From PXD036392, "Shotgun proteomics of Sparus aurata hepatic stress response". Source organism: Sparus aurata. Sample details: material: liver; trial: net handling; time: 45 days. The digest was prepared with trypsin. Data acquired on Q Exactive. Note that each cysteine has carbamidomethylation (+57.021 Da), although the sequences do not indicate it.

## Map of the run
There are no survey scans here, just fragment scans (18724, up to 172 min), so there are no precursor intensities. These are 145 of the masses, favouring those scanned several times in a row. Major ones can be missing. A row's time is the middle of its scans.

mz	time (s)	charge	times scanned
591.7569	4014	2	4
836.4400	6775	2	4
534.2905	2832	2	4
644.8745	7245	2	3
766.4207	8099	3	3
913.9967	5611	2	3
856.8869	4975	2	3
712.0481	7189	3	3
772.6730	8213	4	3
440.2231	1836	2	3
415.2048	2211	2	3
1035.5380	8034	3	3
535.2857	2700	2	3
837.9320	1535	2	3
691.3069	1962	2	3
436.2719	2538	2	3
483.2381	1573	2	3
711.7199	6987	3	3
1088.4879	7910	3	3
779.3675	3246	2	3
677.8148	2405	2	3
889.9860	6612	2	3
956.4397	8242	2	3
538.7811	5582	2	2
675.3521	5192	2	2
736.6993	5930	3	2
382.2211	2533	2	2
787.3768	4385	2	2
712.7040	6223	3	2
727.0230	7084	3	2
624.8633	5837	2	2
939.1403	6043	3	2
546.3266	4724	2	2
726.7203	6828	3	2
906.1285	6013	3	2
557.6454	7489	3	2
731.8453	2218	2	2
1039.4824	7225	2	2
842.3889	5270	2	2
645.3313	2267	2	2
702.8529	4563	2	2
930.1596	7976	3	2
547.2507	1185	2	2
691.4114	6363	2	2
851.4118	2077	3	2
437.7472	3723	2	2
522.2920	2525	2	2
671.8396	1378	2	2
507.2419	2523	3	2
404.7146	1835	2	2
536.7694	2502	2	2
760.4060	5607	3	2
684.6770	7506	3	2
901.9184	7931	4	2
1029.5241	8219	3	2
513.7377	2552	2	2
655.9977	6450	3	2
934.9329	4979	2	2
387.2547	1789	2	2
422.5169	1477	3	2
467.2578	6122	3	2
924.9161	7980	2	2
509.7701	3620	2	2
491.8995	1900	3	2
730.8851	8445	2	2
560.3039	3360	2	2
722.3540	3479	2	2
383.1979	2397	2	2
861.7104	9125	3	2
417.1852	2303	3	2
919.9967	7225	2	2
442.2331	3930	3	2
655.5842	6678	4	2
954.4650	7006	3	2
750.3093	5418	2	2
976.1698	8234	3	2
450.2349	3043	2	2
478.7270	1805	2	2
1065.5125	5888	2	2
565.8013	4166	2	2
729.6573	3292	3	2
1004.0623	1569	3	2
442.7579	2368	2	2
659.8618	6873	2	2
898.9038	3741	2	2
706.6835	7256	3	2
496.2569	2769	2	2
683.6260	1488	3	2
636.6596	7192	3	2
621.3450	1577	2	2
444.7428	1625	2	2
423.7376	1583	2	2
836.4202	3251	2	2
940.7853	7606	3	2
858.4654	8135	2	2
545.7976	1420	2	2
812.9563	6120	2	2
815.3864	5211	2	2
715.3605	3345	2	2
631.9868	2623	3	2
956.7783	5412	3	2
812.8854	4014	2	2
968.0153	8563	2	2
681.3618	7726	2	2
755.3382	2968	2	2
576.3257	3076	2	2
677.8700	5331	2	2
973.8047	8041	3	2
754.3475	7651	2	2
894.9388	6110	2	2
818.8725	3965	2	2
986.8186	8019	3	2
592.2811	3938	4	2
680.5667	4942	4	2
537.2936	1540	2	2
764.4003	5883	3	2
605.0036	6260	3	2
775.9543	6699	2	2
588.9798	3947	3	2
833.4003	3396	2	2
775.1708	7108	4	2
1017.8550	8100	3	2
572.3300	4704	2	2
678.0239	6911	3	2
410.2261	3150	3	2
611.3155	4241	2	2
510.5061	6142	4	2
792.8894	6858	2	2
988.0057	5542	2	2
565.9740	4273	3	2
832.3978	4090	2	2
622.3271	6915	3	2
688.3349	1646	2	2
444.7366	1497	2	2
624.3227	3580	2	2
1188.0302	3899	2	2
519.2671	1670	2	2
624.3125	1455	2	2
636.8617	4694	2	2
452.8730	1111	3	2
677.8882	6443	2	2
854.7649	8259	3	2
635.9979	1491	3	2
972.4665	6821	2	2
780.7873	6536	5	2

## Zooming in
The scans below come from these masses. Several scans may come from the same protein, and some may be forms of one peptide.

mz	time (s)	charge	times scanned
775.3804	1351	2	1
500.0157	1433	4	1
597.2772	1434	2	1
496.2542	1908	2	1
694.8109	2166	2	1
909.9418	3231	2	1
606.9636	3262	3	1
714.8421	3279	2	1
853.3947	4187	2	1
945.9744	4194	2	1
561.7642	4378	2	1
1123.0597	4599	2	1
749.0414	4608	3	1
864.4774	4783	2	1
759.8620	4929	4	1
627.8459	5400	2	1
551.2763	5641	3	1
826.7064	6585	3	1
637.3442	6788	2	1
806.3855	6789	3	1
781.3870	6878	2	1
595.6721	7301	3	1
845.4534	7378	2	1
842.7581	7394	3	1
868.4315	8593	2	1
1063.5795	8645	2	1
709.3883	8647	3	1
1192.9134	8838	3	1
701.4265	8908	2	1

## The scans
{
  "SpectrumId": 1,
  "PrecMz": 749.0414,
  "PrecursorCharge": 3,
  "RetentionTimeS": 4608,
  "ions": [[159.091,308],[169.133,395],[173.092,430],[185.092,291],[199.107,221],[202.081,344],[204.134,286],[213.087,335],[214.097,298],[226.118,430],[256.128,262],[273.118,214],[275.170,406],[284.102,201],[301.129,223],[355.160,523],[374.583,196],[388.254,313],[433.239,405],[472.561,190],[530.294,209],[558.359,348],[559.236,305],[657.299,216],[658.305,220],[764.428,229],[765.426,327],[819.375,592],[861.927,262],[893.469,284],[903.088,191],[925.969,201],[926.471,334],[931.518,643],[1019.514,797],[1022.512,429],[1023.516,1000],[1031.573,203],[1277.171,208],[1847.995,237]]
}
Leading candidate: WNPSATPSSTGEVGSQTGIIAGK 0.90
Fragment ions:
159.091 → immonium W
204.134 → y2
256.128 → PSA internal
273.118 → GSQ internal
275.170 → y3
284.102 → b2-NH3
301.129 → b2
388.254 → y4
558.359 → y6
559.236 → PSSTGE internal
657.299 → b6
931.518 → y10

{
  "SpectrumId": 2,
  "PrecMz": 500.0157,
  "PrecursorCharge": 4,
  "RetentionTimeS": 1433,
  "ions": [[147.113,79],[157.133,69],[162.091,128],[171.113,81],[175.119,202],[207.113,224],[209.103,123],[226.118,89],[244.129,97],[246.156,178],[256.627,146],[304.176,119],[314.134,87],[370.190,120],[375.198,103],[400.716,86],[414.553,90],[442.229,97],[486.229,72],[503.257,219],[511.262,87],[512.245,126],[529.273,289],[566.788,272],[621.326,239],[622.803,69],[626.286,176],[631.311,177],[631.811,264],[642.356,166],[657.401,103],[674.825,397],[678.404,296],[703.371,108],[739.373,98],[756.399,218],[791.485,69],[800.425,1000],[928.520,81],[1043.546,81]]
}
Leading candidate: KREDINPTDKPSIQEAR 0.99
Fragment ions:
175.119 → y1
244.129 → DK internal
246.156 → y2
256.627 → b4-NH3 2+
314.134 → PTD internal
370.190 → b6-NH3 2+
375.198 → y3
400.716 → y7 2+
414.553 → y11 3+
442.229 → PTDK internal
486.229 → y4-NH3
503.257 → y4
511.262 → b4-H2O
512.245 → b4-NH3
529.273 → b4
621.326 → y11 2+
642.356 → b5
703.371 → y6
739.373 → b6-NH3
756.399 → b6
800.425 → y7
928.520 → y8
1043.546 → y9

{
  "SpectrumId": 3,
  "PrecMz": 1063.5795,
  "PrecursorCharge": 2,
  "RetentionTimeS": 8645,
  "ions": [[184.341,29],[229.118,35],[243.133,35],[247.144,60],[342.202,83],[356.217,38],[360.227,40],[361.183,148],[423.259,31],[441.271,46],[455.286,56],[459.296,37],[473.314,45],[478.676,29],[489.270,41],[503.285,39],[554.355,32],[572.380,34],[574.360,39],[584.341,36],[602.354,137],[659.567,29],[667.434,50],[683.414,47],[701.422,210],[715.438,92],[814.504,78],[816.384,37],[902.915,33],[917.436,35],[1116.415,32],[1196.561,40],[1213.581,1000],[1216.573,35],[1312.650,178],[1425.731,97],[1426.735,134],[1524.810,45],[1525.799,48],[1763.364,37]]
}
Leading candidate: VFILEVLVPAQTGSPVDEGR 0.99
Fragment ions:
229.118 → EV internal
243.133 → LE internal
247.144 → b2
342.202 → LEV internal
356.217 → ILE internal
360.227 → b3
361.183 → y3
441.271 → EVLV internal
455.286 → ILEV internal
473.314 → b4
503.285 → FILE internal
574.360 → a5
584.341 → b5-H2O
602.354 → b5
683.414 → b6-H2O
701.422 → b6
814.504 → b7
816.384 → y8
917.436 → y9
1196.561 → y12-NH3
1213.581 → y12
1312.650 → y13
1425.731 → y14
1426.735 → y14 isotope
1524.810 → y15

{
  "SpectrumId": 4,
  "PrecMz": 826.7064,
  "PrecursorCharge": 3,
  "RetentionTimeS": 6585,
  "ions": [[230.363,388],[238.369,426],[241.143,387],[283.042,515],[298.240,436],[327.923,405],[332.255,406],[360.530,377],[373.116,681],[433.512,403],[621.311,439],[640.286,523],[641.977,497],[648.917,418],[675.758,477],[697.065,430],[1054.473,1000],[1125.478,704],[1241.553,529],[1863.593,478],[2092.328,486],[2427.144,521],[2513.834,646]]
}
Leading candidate: HLQTCPDCILWTDNFVSEDK 0.60 / anything else 0.40
Fragment ions:
640.286 → b5
1054.473 → y9
1125.478 → b9

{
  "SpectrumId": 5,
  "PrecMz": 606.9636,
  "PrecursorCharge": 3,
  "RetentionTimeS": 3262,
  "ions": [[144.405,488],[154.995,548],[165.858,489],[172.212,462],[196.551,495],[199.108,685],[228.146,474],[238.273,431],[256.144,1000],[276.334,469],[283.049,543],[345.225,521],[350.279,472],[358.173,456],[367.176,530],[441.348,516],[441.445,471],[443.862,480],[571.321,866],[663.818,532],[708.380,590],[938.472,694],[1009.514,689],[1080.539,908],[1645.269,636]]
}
Leading candidate: AGPWTPEAATEHPEAVR 0.90
Fragment ions:
345.225 → y3
571.321 → y5
708.380 → y6
938.472 → y8
1009.514 → y9
1080.539 → y10

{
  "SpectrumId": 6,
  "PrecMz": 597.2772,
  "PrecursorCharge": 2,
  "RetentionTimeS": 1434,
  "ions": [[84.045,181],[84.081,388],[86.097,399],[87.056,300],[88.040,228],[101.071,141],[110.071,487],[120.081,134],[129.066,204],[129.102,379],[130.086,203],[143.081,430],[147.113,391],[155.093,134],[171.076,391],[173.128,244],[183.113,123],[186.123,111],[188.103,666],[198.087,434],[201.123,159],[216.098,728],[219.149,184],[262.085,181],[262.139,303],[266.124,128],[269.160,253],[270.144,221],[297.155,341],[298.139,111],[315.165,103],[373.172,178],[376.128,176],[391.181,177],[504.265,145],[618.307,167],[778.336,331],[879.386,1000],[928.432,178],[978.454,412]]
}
Leading candidate: NTVTCNIEDK 0.99
Fragment ions:
84.045 → immonium E-H2O
84.081 → immonium K-NH3
86.097 → immonium L/I
87.056 → a1
88.040 → immonium D
129.102 → y1-H2O
130.086 → y1-NH3
147.113 → y1
173.128 → TV-CO internal
183.113 → TV-H2O internal
188.103 → a2
198.087 → b2-H2O
201.123 → TV internal
216.098 → b2
262.085 → TC internal
262.139 → y2
297.155 → b3-H2O
298.139 → b3-NH3
315.165 → b3
373.172 → y3-H2O
376.128 → TCN internal
391.181 → y3
504.265 → y4
618.307 → y5
778.336 → y6
879.386 → y7
978.454 → y8

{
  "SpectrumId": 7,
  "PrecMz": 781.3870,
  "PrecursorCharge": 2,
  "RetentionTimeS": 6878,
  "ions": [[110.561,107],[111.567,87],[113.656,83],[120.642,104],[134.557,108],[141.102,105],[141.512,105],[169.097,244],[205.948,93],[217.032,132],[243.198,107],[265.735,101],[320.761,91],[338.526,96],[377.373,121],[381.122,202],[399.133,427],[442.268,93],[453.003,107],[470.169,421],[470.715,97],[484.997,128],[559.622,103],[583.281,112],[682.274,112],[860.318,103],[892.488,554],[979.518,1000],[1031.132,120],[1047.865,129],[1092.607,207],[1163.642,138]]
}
Leading candidate: SRDMKFLTGYESK 0.45 / anything else 0.55
Fragment ions:
583.281 → y5
979.518 → b8

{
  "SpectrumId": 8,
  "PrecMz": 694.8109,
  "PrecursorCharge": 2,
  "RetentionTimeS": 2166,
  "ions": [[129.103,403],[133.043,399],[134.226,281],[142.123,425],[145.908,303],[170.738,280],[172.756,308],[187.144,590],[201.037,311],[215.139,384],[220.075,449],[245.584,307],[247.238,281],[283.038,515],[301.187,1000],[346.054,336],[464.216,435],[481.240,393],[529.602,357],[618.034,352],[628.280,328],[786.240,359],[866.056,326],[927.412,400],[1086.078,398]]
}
Leading candidate: LTCSPDYAYGNK 0.90
Fragment ions:
129.103 → y1-H2O
133.043 → immonium C(cam)
187.144 → a2
215.139 → b2
464.216 → y8 2+
481.240 → y4
927.412 → y8

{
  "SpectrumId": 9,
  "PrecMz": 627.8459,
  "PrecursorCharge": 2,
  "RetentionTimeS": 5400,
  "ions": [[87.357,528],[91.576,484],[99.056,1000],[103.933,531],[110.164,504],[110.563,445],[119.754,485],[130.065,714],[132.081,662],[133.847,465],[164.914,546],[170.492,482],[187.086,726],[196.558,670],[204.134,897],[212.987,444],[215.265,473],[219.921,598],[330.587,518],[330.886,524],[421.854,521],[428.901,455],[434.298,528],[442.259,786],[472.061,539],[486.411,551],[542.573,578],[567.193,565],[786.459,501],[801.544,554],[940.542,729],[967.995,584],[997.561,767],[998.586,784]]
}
Leading candidate: AWGPGLEAGIVGK 0.90
Fragment ions:
204.134 → y2
786.459 → y8
940.542 → y10
997.561 → y11

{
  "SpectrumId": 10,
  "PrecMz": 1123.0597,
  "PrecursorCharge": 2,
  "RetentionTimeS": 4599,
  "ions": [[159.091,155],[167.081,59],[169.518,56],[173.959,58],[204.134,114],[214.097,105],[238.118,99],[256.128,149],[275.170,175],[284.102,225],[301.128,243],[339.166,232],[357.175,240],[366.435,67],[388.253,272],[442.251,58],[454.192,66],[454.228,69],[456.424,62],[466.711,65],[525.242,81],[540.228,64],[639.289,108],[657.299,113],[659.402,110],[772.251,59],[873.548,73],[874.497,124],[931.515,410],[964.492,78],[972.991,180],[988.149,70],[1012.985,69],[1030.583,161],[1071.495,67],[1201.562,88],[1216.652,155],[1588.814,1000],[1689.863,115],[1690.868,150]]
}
Same neutral mass as scan 1, at another charge and at about the same time. Shared peaks include that scan's b2, b6, y2, y3, y4 and y10.
Leading candidate: WNPSATPSSTGEVGSQTGIIAGK 0.99
Fragment ions:
159.091 → immonium W
204.134 → y2
238.118 → PSA-H2O internal
256.128 → PSA internal
275.170 → y3
284.102 → b2-NH3
301.128 → b2
357.175 → PSAT internal
388.253 → y4
454.228 → PSATP internal
639.289 → b6-H2O
657.299 → b6
659.402 → y7
874.497 → y9
931.515 → y10
964.492 → y21-NH3 2+
972.991 → y21 2+
1030.583 → y11
1216.652 → y13
1588.814 → y17
1689.863 → y18
1690.868 → y18 isotope

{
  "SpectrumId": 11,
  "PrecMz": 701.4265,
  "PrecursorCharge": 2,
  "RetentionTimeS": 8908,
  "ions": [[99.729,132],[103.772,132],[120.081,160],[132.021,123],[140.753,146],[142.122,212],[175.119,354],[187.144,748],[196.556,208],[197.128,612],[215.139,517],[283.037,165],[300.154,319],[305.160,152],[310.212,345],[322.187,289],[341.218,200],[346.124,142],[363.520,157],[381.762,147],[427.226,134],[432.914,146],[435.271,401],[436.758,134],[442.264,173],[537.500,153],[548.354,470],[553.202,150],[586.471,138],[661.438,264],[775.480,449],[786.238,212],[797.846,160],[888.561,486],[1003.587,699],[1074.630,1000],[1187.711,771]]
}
Leading candidate: LTLADLNILLFR 0.99
Fragment ions:
120.081 → immonium F
175.119 → y1
187.144 → a2
197.128 → b2-H2O
215.139 → b2
300.154 → LAD internal
305.160 → y2-NH3
310.212 → b3-H2O
322.187 → y2
341.218 → LNI internal
435.271 → y3
548.354 → y4
661.438 → y5
775.480 → y6
888.561 → y7
1003.587 → y8
1074.630 → y9
1187.711 → y10

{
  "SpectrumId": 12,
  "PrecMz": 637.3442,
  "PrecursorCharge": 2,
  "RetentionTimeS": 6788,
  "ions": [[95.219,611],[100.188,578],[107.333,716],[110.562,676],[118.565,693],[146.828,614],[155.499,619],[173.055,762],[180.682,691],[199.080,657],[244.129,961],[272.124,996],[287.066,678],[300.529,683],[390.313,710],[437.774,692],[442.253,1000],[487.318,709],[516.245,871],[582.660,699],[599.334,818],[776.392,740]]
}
Leading candidate: DGVILCELINK 0.90
Fragment ions:
173.055 → b2
244.129 → a3
272.124 → b3
487.318 → y4
599.334 → y5-NH3
776.392 → y6

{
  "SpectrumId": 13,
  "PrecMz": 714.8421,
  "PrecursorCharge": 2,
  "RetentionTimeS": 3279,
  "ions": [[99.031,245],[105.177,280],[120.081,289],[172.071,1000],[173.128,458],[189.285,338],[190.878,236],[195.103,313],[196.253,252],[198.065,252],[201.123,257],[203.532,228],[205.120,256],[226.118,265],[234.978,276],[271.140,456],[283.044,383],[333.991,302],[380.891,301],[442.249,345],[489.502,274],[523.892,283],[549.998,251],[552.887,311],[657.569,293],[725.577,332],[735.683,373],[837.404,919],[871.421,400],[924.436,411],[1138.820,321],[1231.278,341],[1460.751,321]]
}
Leading candidate: GNVFSSPGSGGSTFK 0.90
Fragment ions:
120.081 → immonium F
172.071 → b2
271.140 → b3
837.404 → y9
924.436 → y10

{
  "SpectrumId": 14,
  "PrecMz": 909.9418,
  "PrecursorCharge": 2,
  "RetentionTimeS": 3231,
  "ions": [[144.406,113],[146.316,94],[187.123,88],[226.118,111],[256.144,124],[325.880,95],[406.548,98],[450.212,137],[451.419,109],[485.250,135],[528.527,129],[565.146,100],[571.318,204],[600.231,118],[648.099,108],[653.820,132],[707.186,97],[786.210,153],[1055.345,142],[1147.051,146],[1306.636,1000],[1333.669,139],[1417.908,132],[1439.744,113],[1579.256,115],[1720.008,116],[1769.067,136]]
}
Leading candidate: AGPWTPEAATEHPEAVR 0.60 / anything else 0.40
Fragment ions:
226.118 → b3
571.318 → y5
653.820 → y12 2+
1306.636 → y12

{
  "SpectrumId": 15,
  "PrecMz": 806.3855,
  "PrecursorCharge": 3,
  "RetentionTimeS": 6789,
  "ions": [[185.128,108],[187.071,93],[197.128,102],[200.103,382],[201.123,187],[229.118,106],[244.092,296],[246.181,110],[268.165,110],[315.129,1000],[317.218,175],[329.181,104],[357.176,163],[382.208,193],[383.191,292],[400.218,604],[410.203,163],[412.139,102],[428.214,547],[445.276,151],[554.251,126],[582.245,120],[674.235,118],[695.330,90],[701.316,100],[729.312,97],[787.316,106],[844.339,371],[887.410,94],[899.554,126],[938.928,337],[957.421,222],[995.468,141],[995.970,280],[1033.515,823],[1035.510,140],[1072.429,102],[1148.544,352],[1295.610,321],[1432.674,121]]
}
Leading candidate: AGADIIGINCHFDPMTCVQAVK 0.99
Fragment ions:
187.071 → AD internal
200.103 → b3
201.123 → DI-CO internal
229.118 → DI internal
244.092 → GAD internal
246.181 → y2
315.129 → b4
317.218 → y3
357.176 → GADI internal
400.218 → a5
410.203 → b5-H2O
412.139 → NCH internal
428.214 → b5
445.276 → y4
938.928 → y16 2+
995.468 → y17 2+
995.970 → y17 2+ isotope
1033.515 → y9
1148.544 → y10
1295.610 → y11
1432.674 → y12

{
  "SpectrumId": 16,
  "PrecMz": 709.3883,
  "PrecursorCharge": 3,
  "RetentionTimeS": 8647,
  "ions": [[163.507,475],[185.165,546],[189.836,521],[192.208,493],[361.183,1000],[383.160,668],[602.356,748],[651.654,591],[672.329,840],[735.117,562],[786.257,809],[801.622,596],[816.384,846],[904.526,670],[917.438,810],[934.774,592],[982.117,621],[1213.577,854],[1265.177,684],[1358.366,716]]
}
The same neutral mass as scan 3, at another charge and at about the same time. Recurring here: that scan's b5, y3, y8, y9 and y12.
Leading candidate: VFILEVLVPAQTGSPVDEGR 0.90
Fragment ions:
361.183 → y3
602.356 → b5
672.329 → y6
816.384 → y8
917.438 → y9
1213.577 → y12

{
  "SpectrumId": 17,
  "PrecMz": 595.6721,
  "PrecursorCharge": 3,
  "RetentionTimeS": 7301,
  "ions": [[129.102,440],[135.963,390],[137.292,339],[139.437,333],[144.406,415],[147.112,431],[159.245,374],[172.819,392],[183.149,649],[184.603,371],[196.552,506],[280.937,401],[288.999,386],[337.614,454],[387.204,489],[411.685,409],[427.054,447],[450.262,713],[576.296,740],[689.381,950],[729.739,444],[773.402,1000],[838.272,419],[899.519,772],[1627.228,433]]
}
Leading candidate: TGGLGHIHIPLLSDLNK 0.90
Fragment ions:
129.102 → y1-H2O
147.112 → y1
387.204 → b8 2+
450.262 → y8 2+
576.296 → y5
689.381 → y6
773.402 → b8
899.519 → y8

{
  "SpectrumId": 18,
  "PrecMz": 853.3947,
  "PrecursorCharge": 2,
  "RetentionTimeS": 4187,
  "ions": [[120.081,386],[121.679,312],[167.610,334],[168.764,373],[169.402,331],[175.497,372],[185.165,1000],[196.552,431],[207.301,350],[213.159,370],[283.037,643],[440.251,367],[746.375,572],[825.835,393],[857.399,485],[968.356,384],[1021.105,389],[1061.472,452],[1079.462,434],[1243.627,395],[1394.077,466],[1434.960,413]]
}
Leading candidate: IVDTSEGEEPEEMLK 0.60 / anything else 0.40
Fragment ions:
185.165 → a2
213.159 → b2
746.375 → y6
857.399 → y7-H2O
1061.472 → y9

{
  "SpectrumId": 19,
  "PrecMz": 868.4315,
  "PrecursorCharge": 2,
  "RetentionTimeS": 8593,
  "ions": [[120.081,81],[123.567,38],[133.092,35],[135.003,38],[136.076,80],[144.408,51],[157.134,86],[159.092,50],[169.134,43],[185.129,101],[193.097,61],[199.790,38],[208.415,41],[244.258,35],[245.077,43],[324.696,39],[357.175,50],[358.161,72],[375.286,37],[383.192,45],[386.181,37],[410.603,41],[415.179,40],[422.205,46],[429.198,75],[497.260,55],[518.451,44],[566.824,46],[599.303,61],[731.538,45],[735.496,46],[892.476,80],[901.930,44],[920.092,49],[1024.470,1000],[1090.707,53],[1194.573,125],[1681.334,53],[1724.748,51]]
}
Leading candidate: ALEDLGIPCFLGGMSR 0.90
Fragment ions:
120.081 → immonium F
157.134 → a2
185.129 → b2
245.077 → ED internal
358.161 → LED internal
415.179 → EDLG internal
429.198 → b4
599.303 → b6
1024.470 → y9
1194.573 → y11

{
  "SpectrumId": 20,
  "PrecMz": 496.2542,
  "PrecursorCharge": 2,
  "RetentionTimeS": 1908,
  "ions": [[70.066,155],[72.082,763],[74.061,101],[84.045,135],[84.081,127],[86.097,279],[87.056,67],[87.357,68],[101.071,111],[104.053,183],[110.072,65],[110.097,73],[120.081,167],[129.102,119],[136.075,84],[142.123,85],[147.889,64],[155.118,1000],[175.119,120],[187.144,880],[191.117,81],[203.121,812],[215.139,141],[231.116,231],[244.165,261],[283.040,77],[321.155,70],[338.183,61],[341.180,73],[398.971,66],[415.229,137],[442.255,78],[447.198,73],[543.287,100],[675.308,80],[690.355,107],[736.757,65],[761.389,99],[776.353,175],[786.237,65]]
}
Leading candidate: VMAFQGNPK 0.99
Fragment ions:
70.066 → immonium P
72.082 → immonium V
84.045 → immonium Q-NH3
84.081 → immonium K-NH3
87.056 → immonium N
101.071 → immonium Q
104.053 → immonium M
120.081 → immonium F
129.102 → y1-H2O
203.121 → a2
231.116 → b2
244.165 → y2
341.180 → y3-NH3
415.229 → y4
447.198 → FQGN internal
543.287 → y5
690.355 → y6
761.389 → y7

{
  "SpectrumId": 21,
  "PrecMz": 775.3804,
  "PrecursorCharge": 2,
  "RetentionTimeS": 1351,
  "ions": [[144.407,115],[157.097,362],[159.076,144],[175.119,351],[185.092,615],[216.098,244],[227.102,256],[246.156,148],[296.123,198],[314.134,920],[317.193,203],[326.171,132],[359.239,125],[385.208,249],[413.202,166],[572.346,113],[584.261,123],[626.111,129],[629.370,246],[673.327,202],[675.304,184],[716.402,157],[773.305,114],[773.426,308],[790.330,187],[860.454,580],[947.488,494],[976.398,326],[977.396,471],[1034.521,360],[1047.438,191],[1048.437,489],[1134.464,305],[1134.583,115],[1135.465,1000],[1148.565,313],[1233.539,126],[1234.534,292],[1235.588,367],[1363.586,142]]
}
Leading candidate: VSQSNSSSGSGGGVLAR 0.99
Fragment ions:
175.119 → y1
246.156 → y2
359.239 → y3
572.346 → y6
629.370 → y7
673.327 → y15-H2O 2+
716.402 → y8
773.426 → y9
860.454 → y10
947.488 → y11
1034.521 → y12
1148.565 → y13
1235.588 → y14
Likely co-fragmented peptide: SPEVSAGEDQDDAAR, 2+, precursor 773.83. Ions: b2 185.092, b3 314.134, y3 317.193, b4 413.202, y6 675.304, y7 790.330, y9 976.398, y11 1134.464, y12 1233.539

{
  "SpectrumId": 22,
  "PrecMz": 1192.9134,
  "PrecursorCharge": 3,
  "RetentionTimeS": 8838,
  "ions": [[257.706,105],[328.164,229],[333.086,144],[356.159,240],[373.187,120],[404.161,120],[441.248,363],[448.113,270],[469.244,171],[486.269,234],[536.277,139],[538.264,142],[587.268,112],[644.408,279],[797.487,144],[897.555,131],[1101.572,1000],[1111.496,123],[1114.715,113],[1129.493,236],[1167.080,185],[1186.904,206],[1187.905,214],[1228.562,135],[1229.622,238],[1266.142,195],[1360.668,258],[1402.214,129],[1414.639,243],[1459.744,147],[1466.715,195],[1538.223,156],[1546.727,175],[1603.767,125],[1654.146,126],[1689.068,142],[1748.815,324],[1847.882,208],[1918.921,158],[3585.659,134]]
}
Leading candidate: QPFLCGDDITVADLLAVCEVMQPMGGDRDILK 0.90
Fragment ions:
333.086 → CGD internal
356.159 → b3-NH3
373.187 → b3
448.113 → CGDD internal
469.244 → b4-NH3
486.269 → b4
644.408 → y5
1101.572 → y10
1129.493 → b10-H2O
1186.904 → precursor-H2O 3+
1228.562 → b11-H2O
1229.622 → y11
1266.142 → y23 2+
1360.668 → y12
1414.639 → b13-H2O
1459.744 → y13
1748.815 → y15
1847.882 → y16
1918.921 → y17

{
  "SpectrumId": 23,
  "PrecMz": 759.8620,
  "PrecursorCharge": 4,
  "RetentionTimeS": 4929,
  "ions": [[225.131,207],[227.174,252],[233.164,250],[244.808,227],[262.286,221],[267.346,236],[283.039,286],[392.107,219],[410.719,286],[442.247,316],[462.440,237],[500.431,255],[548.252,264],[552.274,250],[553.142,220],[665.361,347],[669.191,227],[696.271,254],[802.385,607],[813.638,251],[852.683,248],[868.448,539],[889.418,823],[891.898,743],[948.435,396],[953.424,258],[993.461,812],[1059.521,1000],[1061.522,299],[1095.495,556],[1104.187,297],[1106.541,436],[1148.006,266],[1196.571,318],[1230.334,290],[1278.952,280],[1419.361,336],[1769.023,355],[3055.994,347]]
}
Leading candidate: ETGKPVAANLCIGPEGDMHGISPAECAVR 0.90
Fragment ions:
665.361 → b7-H2O
802.385 → y7
868.448 → b9
889.418 → y8
891.898 → y17 2+
948.435 → y18 2+
1059.521 → y10
1196.571 → y11

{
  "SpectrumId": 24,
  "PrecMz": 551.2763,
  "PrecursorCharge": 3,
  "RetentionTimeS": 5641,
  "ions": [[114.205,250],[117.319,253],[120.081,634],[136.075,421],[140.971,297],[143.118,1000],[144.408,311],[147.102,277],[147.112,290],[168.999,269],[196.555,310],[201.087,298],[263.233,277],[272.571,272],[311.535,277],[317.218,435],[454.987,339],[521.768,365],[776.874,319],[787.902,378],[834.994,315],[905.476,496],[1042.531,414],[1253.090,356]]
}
Leading candidate: VAEYFHAGLESMGLK 0.90
Fragment ions:
120.081 → immonium F
136.075 → immonium Y
143.118 → a2
147.112 → y1
201.087 → AE internal
317.218 → y3
521.768 → y10 2+
776.874 → y14 2+
905.476 → y9
1042.531 → y10

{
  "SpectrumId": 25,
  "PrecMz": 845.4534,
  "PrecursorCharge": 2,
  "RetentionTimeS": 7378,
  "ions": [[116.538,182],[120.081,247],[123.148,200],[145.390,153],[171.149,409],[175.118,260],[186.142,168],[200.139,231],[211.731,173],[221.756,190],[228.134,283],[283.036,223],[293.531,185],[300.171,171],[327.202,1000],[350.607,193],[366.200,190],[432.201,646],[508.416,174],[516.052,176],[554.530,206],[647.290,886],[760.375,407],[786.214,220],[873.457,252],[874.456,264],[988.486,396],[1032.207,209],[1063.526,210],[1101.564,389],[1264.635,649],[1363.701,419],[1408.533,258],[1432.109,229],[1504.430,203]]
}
Leading candidate: VVQVYLDLLSQPCR 0.99
Fragment ions:
171.149 → a2
175.118 → y1
200.139 → VQ-CO internal
228.134 → VQ internal
327.202 → b3
432.201 → y3
647.290 → y5
760.375 → y6
873.457 → y7
874.456 → y7 isotope
988.486 → y8
1101.564 → y9
1264.635 → y10
1363.701 → y11

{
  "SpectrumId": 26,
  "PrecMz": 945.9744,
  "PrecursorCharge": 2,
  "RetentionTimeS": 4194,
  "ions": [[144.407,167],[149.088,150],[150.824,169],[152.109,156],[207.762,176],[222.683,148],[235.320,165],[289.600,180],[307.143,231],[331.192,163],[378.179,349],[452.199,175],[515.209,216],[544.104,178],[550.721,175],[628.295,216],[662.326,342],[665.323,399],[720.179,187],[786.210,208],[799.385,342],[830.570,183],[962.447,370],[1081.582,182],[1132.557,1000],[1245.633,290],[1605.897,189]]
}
Leading candidate: TSESGALIGLYHGQVACK 0.90
Fragment ions:
307.143 → y2
378.179 → y3
515.209 → b6-H2O
628.295 → b7-H2O
662.326 → y6
799.385 → y7
962.447 → y8
1132.557 → y10
1245.633 → y11

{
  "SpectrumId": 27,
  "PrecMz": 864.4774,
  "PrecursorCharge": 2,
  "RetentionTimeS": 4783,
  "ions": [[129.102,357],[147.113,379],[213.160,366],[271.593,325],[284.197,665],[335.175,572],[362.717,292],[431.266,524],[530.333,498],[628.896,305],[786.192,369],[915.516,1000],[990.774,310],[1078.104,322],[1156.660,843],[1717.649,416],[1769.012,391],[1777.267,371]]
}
Leading candidate: unassigned

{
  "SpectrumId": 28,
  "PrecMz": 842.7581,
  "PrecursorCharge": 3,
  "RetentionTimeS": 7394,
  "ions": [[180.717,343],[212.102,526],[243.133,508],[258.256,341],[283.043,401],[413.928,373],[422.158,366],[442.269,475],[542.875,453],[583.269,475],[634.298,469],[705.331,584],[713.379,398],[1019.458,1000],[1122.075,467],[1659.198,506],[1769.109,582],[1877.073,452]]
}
Leading candidate: LEISGNVPNITGAQINEAACDLAR 0.60 / anything else 0.40
Fragment ions:
243.133 → b2
634.298 → y5
705.331 → y6
713.379 → b7
1019.458 → y9

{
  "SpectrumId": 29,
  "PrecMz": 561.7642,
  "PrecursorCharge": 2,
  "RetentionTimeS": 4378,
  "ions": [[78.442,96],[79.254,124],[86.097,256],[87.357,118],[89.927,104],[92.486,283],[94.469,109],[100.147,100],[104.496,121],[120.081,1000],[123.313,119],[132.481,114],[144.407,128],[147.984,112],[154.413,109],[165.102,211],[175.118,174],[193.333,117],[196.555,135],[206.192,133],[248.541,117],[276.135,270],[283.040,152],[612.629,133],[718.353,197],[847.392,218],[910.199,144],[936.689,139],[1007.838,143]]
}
Leading candidate: FQEWLEDR 0.90
Fragment ions:
86.097 → immonium L/I
120.081 → immonium F
175.118 → y1
276.135 → b2
718.353 → y5
847.392 → y6

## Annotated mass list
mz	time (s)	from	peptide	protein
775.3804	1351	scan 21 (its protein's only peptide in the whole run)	VSQSNSSSGSGGGVLAR	ZFR (rests on one peptide)
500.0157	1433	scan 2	KREDINPTDKPSIQEAR	CMBL
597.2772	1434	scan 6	NTVTCNIEDK	flna
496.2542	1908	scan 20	VMAFQGNPK	LGMN
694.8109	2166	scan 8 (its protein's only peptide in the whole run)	LTCSPDYAYGNK	fkbp1ab (rests on one peptide)
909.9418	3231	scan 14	AGPWTPEAATEHPEAVR (uncertain)	BHMT6, if the peptide is right
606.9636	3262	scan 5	AGPWTPEAATEHPEAVR	BHMT6
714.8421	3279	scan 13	GNVFSSPGSGGSTFK	Caldesmon 1b (A0A671WYI9)
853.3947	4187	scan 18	IVDTSEGEEPEEMLK (uncertain)	CAPG, if the peptide is right
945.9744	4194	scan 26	TSESGALIGLYHGQVACK	HADHA
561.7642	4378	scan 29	FQEWLEDR	CMBL
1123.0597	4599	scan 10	WNPSATPSSTGEVGSQTGIIAGK	AGL
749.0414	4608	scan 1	WNPSATPSSTGEVGSQTGIIAGK	AGL
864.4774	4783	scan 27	unlabelled	-
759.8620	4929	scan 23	ETGKPVAANLCIGPEGDMHGISPAECAVR	BHMT6
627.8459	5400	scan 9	AWGPGLEAGIVGK	flna
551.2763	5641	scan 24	VAEYFHAGLESMGLK	AGXT
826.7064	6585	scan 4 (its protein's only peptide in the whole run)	HLQTCPDCILWTDNFVSEDK (uncertain)	Uncharacterized LOC115581582 (A0A671THP2), if the peptide is right (rests on one peptide)
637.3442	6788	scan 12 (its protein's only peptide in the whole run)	DGVILCELINK	CNN3 (rests on one peptide)
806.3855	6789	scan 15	AGADIIGINCHFDPMTCVQAVK	BHMT6
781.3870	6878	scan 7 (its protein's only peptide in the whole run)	SRDMKFLTGYESK (only a guess)	COQ8A, if the peptide is right (rests on one peptide)
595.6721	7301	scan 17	TGGLGHIHIPLLSDLNK	PRDX3
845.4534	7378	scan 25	VVQVYLDLLSQPCR	gstt2
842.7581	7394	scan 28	LEISGNVPNITGAQINEAACDLAR (uncertain)	Betaine--homocysteine S-methyltransferase 1-like (A0A671UW19), if the peptide is right
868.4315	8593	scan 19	ALEDLGIPCFLGGMSR	ILVBL
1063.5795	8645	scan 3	VFILEVLVPAQTGSPVDEGR	gstt2
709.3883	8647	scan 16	VFILEVLVPAQTGSPVDEGR	gstt2
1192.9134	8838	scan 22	QPFLCGDDITVADLLAVCEVMQPMGGDRDILK	gstt2
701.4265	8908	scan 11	LTLADLNILLFR	AGL

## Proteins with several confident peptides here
- Scans 1, 10 and 11: 2 peptides of Glycogen debranching enzyme (AGL, A0A671UB96). These scans cover residues 681-703 and 900-911 of its 1536 residues.
- Scans 2 and 29: 2 peptides of Carboxymethylenebutenolidase homolog (CMBL, A0A671XEN8). These scans cover residues 94-101 and 218-234 of its 245 residues.
- Scans 3, 16, 22 and 25: 3 peptides of glutathione transferase (gstt2, A0A671U3S8). These scans cover residues 49-62, 160-179 and 202-233 of its 271 residues.
- Scans 5, 15 and 23: 3 peptides of Betaine homocysteine methyltransferase 6 (BHMT6, A0A0A6YZ07). These scans cover residues 36-52, 169-197 and 201-222 of its 397 residues. Scan 14 may belong here too.
- Scans 6 and 9: 2 peptides of Filamin A (flna, A0A671TL89). These scans cover residues 428-437 and 582-594 of its 2561 residues.